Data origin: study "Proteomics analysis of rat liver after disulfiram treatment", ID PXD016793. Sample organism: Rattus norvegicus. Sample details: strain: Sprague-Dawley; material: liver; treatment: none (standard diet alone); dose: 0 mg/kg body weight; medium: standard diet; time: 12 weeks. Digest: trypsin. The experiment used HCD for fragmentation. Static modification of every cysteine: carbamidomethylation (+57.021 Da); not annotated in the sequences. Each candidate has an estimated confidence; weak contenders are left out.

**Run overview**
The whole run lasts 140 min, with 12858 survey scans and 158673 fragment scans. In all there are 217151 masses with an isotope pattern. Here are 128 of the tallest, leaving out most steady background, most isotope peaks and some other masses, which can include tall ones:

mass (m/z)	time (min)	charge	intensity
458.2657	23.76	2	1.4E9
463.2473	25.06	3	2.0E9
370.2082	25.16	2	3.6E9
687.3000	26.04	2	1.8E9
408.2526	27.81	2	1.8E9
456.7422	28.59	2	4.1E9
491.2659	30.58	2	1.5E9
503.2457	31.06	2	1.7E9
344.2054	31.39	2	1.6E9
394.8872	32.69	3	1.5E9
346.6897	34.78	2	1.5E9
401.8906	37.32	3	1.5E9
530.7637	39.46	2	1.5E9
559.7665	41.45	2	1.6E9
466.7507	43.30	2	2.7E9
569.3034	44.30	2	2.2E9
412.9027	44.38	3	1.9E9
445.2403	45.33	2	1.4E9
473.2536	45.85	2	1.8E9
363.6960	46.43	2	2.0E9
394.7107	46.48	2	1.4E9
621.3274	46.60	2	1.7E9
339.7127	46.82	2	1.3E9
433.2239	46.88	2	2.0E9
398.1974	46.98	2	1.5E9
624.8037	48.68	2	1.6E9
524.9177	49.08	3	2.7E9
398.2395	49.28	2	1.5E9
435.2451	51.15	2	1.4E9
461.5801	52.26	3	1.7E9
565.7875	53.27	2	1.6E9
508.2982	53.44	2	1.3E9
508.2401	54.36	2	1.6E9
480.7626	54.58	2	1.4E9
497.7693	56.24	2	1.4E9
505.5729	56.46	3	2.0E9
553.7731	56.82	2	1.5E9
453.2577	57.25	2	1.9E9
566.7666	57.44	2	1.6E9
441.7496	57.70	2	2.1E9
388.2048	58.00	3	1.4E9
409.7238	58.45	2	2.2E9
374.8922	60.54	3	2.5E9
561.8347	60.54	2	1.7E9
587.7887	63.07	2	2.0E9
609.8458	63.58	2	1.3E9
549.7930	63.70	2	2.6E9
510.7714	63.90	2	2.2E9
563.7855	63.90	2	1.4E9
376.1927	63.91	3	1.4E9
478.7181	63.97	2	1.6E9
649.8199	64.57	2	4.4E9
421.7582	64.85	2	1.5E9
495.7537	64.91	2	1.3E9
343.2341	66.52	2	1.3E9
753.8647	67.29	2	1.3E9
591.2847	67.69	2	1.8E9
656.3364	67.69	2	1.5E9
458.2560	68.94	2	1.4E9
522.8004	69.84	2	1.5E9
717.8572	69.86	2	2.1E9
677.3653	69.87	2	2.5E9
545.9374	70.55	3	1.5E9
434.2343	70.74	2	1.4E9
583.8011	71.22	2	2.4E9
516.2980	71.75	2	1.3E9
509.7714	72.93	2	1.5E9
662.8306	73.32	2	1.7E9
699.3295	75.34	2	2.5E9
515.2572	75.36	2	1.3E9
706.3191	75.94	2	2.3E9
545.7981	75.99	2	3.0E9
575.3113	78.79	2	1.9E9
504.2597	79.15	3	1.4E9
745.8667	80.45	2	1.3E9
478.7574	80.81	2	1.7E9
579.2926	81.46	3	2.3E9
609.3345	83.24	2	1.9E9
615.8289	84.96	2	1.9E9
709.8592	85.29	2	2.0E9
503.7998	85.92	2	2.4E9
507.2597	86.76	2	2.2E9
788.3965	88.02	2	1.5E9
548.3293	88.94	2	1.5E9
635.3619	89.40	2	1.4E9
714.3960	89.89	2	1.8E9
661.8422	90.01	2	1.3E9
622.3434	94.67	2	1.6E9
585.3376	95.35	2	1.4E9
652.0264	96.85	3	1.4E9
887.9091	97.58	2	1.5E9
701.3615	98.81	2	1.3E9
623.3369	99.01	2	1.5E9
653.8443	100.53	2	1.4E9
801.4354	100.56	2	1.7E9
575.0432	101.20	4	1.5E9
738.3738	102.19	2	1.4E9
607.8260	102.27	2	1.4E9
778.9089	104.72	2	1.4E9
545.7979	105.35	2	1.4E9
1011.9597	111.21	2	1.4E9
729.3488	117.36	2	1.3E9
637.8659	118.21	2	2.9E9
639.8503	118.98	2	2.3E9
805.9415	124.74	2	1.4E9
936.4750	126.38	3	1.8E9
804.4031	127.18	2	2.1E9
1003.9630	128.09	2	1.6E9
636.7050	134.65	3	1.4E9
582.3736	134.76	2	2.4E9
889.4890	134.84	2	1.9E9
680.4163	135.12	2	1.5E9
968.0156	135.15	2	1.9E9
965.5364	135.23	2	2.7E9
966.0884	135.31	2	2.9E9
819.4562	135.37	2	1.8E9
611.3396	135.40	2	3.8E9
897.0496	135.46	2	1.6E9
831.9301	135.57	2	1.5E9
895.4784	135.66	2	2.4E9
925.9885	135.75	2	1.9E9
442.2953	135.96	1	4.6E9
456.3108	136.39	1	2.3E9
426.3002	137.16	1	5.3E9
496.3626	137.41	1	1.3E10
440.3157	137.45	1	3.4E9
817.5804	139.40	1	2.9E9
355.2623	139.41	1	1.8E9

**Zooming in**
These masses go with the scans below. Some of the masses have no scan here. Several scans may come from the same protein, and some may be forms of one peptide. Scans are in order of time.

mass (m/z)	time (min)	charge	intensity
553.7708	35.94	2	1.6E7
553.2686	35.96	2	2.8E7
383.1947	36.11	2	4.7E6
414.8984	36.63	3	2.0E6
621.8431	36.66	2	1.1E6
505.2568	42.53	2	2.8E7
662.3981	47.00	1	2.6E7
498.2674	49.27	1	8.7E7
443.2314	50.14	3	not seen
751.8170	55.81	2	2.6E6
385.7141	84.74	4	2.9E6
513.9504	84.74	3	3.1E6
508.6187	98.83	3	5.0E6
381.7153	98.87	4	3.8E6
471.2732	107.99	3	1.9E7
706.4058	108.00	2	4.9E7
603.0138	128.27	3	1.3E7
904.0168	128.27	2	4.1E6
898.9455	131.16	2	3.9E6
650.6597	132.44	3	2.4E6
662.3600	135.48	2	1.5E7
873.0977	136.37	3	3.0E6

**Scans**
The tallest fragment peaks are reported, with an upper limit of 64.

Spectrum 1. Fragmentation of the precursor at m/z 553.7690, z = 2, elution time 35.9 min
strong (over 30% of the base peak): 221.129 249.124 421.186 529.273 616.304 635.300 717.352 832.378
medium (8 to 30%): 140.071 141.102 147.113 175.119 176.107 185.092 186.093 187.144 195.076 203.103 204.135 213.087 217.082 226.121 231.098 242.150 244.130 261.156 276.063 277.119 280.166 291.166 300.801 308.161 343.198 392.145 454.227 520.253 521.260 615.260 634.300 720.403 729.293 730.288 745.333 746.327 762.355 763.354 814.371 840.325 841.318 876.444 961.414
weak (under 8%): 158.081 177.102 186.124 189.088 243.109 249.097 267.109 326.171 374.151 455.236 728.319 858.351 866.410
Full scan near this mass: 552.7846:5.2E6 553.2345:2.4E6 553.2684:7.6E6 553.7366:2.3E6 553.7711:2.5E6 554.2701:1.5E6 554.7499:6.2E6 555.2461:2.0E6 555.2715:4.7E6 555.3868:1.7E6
Best match: ETLQNVCNK with an M+1 precursor - 99%
Source protein: Sulfotransferase 2A6 (Sult2a6, P22789) (or a close relative)
Identified fragments: y1 147.113 | a2 203.103 | b2-H2O 213.087 | b2 231.098 | y2-NH3 244.130 | y2 261.156 | b3-H2O 326.171 | y3 421.186 | b4-H2O 454.227 | y4 520.253 | y4 13C 521.260 | y5 634.300 | y5 13C 635.300 | y6-NH3 745.333 | y6 762.355 | y6 13C 763.354

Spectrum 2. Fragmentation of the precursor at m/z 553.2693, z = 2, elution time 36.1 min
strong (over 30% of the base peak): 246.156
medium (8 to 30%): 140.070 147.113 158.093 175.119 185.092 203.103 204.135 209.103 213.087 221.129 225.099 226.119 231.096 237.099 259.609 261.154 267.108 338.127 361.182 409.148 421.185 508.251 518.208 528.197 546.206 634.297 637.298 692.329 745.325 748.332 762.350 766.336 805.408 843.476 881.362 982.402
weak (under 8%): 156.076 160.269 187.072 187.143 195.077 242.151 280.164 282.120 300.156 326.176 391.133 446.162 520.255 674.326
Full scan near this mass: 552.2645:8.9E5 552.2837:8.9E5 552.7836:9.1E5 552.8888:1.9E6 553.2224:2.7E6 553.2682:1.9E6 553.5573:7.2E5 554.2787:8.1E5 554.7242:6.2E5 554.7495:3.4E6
Best match: ETLQNVCNK - 99%
Source protein: Sulfotransferase 2A6 (Sult2a6, P22789) (or a close relative)
Identified fragments: y1 147.113 | a2 203.103 | b2-H2O 213.087 | b2 231.096 | y2 261.154 | y3 421.185 | y4 520.255 | y5 634.297 | y6-NH3 745.325 | y6 762.350

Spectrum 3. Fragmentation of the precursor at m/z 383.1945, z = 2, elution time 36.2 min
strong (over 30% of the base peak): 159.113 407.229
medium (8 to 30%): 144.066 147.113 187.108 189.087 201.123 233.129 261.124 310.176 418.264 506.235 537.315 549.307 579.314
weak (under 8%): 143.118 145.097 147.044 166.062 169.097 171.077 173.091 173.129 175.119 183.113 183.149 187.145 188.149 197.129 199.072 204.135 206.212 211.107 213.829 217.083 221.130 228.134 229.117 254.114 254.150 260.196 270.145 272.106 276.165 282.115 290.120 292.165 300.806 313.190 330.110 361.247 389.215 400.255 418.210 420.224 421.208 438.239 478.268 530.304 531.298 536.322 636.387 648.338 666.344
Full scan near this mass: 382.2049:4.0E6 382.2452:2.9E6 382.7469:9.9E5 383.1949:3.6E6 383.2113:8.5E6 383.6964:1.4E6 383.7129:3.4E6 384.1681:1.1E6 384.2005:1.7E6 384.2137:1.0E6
Best match: DTMGTIK - 98%
Source protein: Sulfotransferase 2A6 (Sult2a6, P22789) (or a close relative)
Identified fragments: y1 147.113 | a2 189.087 | b2-H2O 199.072 | y4-NH3++ 201.123 | b2 217.083 | y2 260.196 | b3-H2O 330.110 | y3 361.247 | y4-H2O 400.255 | y4 418.264 | y5-H2O 531.298 | y5 549.307

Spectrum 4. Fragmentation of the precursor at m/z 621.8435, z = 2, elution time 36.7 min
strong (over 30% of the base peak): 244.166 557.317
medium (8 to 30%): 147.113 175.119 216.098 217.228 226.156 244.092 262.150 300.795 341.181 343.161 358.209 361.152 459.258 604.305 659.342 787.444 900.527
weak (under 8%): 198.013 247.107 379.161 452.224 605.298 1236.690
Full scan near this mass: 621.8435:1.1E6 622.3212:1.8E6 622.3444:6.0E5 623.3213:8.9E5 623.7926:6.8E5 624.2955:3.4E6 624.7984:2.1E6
Best match: NEVLKQEVQR - 99%
Source protein: Sedoheptulokinase (Shpk, A6HGI8)
Identified fragments: y1 175.119 | a2 216.098 | b2 244.092 | b3 343.161 | y5 659.342 | y6 787.444 | y7 900.527

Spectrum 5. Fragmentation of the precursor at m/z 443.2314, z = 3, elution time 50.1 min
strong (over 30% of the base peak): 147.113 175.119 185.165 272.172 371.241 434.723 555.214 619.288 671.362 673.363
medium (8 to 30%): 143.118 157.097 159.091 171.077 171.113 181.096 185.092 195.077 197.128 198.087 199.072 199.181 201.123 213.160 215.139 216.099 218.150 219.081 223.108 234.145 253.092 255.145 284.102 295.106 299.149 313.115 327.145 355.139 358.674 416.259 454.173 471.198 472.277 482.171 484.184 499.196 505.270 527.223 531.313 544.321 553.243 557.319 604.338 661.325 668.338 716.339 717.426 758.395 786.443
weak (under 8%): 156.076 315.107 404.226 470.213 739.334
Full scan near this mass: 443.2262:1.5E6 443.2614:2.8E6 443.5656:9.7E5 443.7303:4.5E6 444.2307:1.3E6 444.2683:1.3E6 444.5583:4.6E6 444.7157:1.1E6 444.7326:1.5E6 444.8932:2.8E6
Best match: no confident match

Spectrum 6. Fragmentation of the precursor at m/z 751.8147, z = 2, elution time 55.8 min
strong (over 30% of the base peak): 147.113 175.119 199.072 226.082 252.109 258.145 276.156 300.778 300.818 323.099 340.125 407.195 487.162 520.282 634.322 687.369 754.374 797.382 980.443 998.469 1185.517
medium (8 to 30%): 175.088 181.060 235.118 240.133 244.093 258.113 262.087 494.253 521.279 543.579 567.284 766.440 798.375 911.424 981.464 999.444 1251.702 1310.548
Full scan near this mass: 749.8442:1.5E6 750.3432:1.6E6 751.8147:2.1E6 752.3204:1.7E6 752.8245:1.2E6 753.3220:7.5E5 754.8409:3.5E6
Best match: ENNM(ox)SNYNLMEK - 99%
Source protein: Sulfotransferase 2A6 (Sult2a6, P22789)
Identified fragments: y1 147.113 | b2-H2O 226.082 | b2 244.093 | y2-H2O 258.145 | internal-NM(ox) 262.087 | y2 276.156 | b3-H2O 340.125 | y3 407.195 | b4-H2O 487.162 | y4 520.282 | y5 634.322 | y6 797.382 | y7 911.424 | y8-H2O 980.443 | y8 998.469

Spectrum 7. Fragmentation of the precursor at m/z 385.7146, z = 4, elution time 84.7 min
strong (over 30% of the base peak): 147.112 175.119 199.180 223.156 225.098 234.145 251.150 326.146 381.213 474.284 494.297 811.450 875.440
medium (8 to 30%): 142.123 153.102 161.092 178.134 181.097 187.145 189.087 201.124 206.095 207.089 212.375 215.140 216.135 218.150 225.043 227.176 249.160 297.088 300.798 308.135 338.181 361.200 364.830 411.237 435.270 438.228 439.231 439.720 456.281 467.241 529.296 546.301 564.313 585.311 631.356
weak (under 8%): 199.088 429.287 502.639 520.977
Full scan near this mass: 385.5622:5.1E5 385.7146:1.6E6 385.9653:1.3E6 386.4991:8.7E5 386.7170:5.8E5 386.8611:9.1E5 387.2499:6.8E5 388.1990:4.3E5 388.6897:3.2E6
Best match: LITSHLPM(ox)HLFSK - 99%
Source protein: Sulfotransferase 2A6 (Sult2a6, P22789) (or a close relative)
Identified fragments: y1 147.112 | a2 199.180 | y2-H2O 216.135 | b2 227.176 | y2 234.145 | internal-TSH-H2O 308.135 | internal-TSH 326.146 | internal-SHL 338.181 | y3 381.213 | y7++ 438.228 | internal-ITSH 439.231 | y4 494.297 | y5 631.356 | y7-CH4SO 811.450 | y7 875.440

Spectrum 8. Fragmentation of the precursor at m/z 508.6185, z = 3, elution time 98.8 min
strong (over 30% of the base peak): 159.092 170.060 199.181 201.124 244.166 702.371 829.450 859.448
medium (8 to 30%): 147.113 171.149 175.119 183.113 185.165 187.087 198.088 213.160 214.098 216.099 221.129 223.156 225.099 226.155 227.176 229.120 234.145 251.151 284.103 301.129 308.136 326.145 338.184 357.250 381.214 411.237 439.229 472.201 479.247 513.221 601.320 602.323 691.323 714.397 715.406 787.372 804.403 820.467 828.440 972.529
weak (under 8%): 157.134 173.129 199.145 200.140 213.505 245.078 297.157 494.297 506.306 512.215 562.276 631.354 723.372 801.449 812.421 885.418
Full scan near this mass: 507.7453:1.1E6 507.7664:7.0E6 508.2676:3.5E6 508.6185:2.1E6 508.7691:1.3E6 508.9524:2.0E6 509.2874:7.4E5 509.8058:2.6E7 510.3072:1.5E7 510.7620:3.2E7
Against scan 7, the neutral mass is about 16.00 Da lighter. The peaks in common include scan 7's b2, y1, y2, y3, y4 and y5. Shifted by that mass: scan 7's y7 to 859.448.
Best match: LITSHLPMHLFSK - 99%
Source protein: Sulfotransferase 2A6 (Sult2a6, P22789) (or a close relative)
Identified fragments: y1 147.113 | a2 199.181 | b2 227.176 | y2 234.145 | y3 381.214 | y4 494.297 | y5 631.354 | y7 859.448 | y8 972.529

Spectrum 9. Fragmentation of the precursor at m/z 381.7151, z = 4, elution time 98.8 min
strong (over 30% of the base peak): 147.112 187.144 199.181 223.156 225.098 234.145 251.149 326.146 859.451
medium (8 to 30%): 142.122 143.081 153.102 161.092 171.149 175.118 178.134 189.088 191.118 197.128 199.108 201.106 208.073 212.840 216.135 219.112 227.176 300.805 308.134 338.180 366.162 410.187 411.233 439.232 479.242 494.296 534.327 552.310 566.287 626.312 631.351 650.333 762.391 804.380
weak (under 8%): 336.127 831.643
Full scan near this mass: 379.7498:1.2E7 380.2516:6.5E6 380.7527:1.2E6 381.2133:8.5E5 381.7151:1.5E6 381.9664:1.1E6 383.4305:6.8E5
The same neutral mass as scan 8, at another charge and at about the same time. Recurring here: scan 8's b2, y1, y2, y4, y5 and y7.
Best match: LITSHLPMHLFSK - 99%
Source protein: Sulfotransferase 2A6 (Sult2a6, P22789) (or a close relative)
Identified fragments: y1 147.112 | a2 199.181 | y2-H2O 216.135 | b2 227.176 | y2 234.145 | internal-TSH-H2O 308.134 | internal-TSH 326.146 | internal-SHL 338.180 | internal-ITSH 439.232 | internal-HLPM 479.242 | y4 494.296 | b5 552.310 | internal-PMHLF 626.312 | y5 631.351 | y6 762.391 | y7 859.451

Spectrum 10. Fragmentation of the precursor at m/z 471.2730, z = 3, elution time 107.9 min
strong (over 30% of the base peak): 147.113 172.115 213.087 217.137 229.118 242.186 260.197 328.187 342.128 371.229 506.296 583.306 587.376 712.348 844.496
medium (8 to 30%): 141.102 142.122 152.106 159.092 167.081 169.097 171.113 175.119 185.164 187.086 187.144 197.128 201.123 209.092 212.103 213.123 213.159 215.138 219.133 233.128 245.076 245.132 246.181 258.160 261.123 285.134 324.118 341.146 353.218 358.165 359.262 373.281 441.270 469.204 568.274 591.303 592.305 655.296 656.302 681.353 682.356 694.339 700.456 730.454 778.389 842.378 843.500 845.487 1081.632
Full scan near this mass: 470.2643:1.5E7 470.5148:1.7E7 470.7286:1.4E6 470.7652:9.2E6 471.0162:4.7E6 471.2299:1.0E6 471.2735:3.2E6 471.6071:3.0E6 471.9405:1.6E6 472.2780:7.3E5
Best match: KLEPDELDLVLK - 99%
Source protein: Sulfotransferase 2A6 (Sult2a6, P22789) (or a close relative)
Identified fragments: y1 147.113 | b2 242.186 | y2 260.197 | internal-EPD-H2O 324.118 | internal-DLV 328.187 | internal-EPD 342.128 | b3-H2O 353.218 | y3 359.262 | b3 371.229 | internal-LDLV 441.270 | b5 583.306 | y5 587.376 | b6-H2O 694.339 | y6 700.456 | b6 712.348

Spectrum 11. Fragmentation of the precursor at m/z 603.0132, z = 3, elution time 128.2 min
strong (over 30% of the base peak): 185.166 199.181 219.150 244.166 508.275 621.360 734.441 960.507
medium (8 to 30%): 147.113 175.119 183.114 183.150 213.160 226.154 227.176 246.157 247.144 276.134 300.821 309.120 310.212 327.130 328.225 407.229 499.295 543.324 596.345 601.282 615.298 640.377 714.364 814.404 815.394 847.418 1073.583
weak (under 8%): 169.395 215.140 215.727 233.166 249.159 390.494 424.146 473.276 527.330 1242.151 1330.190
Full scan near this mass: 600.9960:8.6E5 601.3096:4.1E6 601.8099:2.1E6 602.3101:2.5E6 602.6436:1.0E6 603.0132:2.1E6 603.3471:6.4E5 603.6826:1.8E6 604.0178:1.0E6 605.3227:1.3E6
Best match: FVVKEEDLILLTYPK - 70%; or FVVKEEDLIILTYPK - 25%
These differ only by I and L, which have the same mass.
Source protein: Sulfotransferase 2A6 (Sult2a6, P22789)
Identified fragments (first sequence): y1 147.113 | internal-LI-CO 199.181 | internal-LT 215.140 | a2 219.150 | y2-H2O 226.154 | internal-LI 227.176 | y2 244.166 | b2 247.144 | internal-LLT-H2O 310.212 | internal-LLT 328.225 | y3 407.229 | y4 508.275 | y5 621.360 | y6 734.441 | b7 847.418 | b8 960.507 | b9 1073.583

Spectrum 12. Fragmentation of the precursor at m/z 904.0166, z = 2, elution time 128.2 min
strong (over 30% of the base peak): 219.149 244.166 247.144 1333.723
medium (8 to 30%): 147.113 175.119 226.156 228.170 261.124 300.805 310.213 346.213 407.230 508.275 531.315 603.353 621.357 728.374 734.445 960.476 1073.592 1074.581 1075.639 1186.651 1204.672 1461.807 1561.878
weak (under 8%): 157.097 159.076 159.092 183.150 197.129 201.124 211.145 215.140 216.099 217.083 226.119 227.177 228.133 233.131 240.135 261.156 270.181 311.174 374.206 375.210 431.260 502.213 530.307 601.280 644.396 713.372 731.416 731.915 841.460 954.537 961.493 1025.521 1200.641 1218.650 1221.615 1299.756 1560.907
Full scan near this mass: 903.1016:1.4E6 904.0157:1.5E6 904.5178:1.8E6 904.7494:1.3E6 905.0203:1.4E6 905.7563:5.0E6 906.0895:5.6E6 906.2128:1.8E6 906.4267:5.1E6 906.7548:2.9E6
Best match: FVVKEEDLILLTYPK - 70%; or FVVKEEDLIILTYPK - 25%
These differ only by I and L, which have the same mass.
Source protein: Sulfotransferase 2A6 (Sult2a6, P22789)
Identified fragments (first sequence): y1 147.113 | internal-LT-H2O 197.129 | internal-LT 215.140 | a2 219.149 | y2-H2O 226.156 | internal-LI 227.177 | internal-VK 228.170 | y2 244.166 | b2 247.144 | internal-YP 261.124 | b3 346.213 | y3 407.230 | internal-KEED 502.213 | y4 508.275 | b5 603.353 | y5 621.357 | y12++ 731.416 | y12++ 13C 731.915 | y6 734.445 | b9 1073.592 | y9 1075.639 | b10 1186.651 | y10 1204.672 | b11 1299.756 | y11 1333.723 | y12 1461.807 | y13 1560.907

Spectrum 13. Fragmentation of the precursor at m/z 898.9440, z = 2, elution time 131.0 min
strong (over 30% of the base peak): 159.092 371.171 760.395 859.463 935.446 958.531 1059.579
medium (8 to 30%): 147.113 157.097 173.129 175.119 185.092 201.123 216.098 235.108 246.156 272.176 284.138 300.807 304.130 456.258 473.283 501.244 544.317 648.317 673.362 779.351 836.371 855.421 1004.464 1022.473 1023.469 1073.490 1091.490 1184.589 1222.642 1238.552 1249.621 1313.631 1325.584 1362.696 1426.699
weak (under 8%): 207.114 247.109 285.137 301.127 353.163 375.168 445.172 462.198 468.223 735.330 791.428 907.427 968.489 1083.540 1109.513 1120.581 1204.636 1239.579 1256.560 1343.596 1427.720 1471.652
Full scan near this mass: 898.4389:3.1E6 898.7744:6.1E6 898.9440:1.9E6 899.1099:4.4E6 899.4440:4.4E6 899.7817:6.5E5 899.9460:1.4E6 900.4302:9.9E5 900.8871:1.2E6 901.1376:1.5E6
Best match: SPWIETDLGYDM(ox)LIK - 99%
Source protein: Sulfotransferase 2A6 (Sult2a6, P22789) (or a close relative)
Identified fragments: y1 147.113 | a2 157.097 | imm W 159.092 | b2 185.092 | b3-H2O 353.163 | b3 371.171 | y11-H2O++ 648.317 | y7-CH4SO 791.428 | y7 855.421 | y9 1083.540 | y10 1184.589 | y11 1313.631

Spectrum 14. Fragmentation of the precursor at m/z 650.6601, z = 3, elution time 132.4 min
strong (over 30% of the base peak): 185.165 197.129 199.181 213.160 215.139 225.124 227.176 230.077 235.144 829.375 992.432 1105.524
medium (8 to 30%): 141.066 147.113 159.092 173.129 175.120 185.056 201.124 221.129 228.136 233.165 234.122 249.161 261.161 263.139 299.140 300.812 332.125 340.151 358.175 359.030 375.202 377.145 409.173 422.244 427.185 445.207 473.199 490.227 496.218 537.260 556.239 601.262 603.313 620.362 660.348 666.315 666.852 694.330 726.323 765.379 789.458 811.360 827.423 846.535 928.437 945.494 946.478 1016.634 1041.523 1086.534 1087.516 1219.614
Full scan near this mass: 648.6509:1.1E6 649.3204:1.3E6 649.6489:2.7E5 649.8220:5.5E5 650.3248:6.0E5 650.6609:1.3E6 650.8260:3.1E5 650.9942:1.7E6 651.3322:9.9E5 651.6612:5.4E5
Best match: ELDNFLLLYYEDM(ox)KK - 99%
Source protein: Sulfotransferase 2A6 (Sult2a6, P22789)
Identified fragments: y1 147.113 | a2 215.139 | b2-H2O 225.124 | b3-H2O 340.151 | internal-NFL 375.202 | internal-DNF 377.145 | y3 422.244 | internal-LDNF 490.227 | y4 537.260 | b5-H2O 601.262 | y5 666.315 | y6-CH4SO 765.379 | y6-H2O 811.360 | b7-H2O 827.423 | y6 829.375 | y7-CH4SO 928.437 | y7 992.432 | y8-CH4SO 1041.523 | y8-H2O 1087.516 | y8 1105.524

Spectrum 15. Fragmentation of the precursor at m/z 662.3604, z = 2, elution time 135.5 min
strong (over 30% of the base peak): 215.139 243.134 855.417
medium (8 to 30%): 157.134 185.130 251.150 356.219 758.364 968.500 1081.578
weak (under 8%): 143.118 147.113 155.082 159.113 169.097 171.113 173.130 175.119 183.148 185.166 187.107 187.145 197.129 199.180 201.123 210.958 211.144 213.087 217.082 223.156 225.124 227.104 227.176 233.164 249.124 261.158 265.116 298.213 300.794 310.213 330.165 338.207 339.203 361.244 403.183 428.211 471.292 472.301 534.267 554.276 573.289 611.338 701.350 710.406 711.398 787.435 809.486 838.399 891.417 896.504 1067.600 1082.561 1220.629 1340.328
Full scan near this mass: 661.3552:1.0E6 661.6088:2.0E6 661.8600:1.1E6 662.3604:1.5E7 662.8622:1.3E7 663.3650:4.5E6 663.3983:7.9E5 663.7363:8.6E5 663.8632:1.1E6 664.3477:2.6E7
Best match: ELILPGFTFMR - 99%
Source protein: Sulfotransferase 2A6 (Sult2a6, P22789)
Identified fragments: internal-PG 155.082 | y1 175.119 | internal-LP-CO 183.148 | internal-LI-CO 199.180 | internal-LP 211.144 | a2 215.139 | b2-H2O 225.124 | internal-LI 227.176 | b2 243.134 | internal-FT 249.124 | b3-H2O 338.207 | b3 356.219 | y7++ 428.211 | y4 554.276 | y5 701.350 | y6 758.364 | y7-NH3 838.399 | y7 855.417 | y8 968.500 | y9 1081.578

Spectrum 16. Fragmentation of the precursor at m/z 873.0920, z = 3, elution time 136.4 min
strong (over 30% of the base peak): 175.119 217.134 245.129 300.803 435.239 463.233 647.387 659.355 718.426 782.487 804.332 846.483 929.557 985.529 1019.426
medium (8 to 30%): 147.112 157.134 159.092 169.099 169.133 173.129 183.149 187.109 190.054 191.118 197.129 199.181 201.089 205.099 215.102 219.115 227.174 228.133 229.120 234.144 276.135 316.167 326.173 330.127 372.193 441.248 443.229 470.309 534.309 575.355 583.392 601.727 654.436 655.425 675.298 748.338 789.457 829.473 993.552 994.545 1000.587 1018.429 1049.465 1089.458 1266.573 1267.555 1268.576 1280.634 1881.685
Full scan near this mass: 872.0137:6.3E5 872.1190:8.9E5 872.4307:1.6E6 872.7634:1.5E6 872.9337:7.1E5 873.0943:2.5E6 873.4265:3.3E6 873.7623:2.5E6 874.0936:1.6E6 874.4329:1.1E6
Best match: AFPFPVCFGQ(deam)DVDAAFGAALVM(ox)LR with an M+1 precursor - 75%; or AFPFPVCFGQDVDAAFGAALVM(ox)LR with an M+2 precursor - 15%
Deamidation and a 13C precursor both add about 1 Da.
Source protein: Sedoheptulokinase (Shpk, A6HGI8)
Identified fragments (first sequence): y1 175.119 | a2 191.118 | b2 219.115 | internal-AFG 276.135 | b3 316.167 | internal-DVD 330.127 | y3 435.239 | internal-PFPV 441.248 | b4 463.233 | y4-CH4SO 470.309 | y4 534.309 | y5-CH4SO 583.392 | y5 647.387 | b6 659.355 | y6 718.426 | y8-CH4SO 782.487 | y7 789.457 | y8-NH3 829.473 | y8 846.483 | y9-CH4SO 929.557 | y9 993.552 | b11 1267.555

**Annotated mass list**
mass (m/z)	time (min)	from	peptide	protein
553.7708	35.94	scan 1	ETLQNVCNK with an M+1 precursor	Sult2a6 (or a close relative)
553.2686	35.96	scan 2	ETLQNVCNK	Sult2a6 (or a close relative)
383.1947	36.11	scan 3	DTMGTIK	Sult2a6 (or a close relative)
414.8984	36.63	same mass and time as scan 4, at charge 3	NEVLKQEVQR	Shpk
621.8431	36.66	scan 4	NEVLKQEVQR	Shpk
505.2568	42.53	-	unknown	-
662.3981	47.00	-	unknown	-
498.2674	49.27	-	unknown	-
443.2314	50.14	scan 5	unknown	-
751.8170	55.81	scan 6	ENNM(ox)SNYNLMEK	Sult2a6
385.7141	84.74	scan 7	LITSHLPM(ox)HLFSK	Sult2a6 (or a close relative)
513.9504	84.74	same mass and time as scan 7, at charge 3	LITSHLPM(ox)HLFSK	Sult2a6 (or a close relative)
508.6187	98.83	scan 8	LITSHLPMHLFSK	Sult2a6 (or a close relative)
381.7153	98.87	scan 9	LITSHLPMHLFSK	Sult2a6 (or a close relative)
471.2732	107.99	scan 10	KLEPDELDLVLK	Sult2a6 (or a close relative)
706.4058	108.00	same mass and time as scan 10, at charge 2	KLEPDELDLVLK	Sult2a6 (or a close relative)
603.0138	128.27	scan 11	FVVKEEDLILLTYPK (I or L uncertain)	Sult2a6
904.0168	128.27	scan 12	FVVKEEDLILLTYPK (I or L uncertain)	Sult2a6
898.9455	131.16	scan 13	SPWIETDLGYDM(ox)LIK	Sult2a6 (or a close relative)
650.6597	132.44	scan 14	ELDNFLLLYYEDM(ox)KK	Sult2a6
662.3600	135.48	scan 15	ELILPGFTFMR	Sult2a6
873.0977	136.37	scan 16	AFPFPVCFGQ(deam)DVDAAFGAALVM(ox)LR with an M+1 precursor (uncertain)	Shpk

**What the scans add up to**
- Scans 1, 2, 3, 6, 7, 8, 9, 10, 11, 12, 13, 14 and 15: 9 peptides of Sulfotransferase 2A6 (Sult2a6, P22789). These scans cover residues 20-43, 74-88, 94-106, 174-195, 204-215 and 224-246 of its 284 residues. 5 of the peptides could also come from a close relative.
- Scans 4 and 16: 2 peptides of Sedoheptulokinase (Shpk, A6HGI8). These scans cover residues 435-468 of its 472 residues.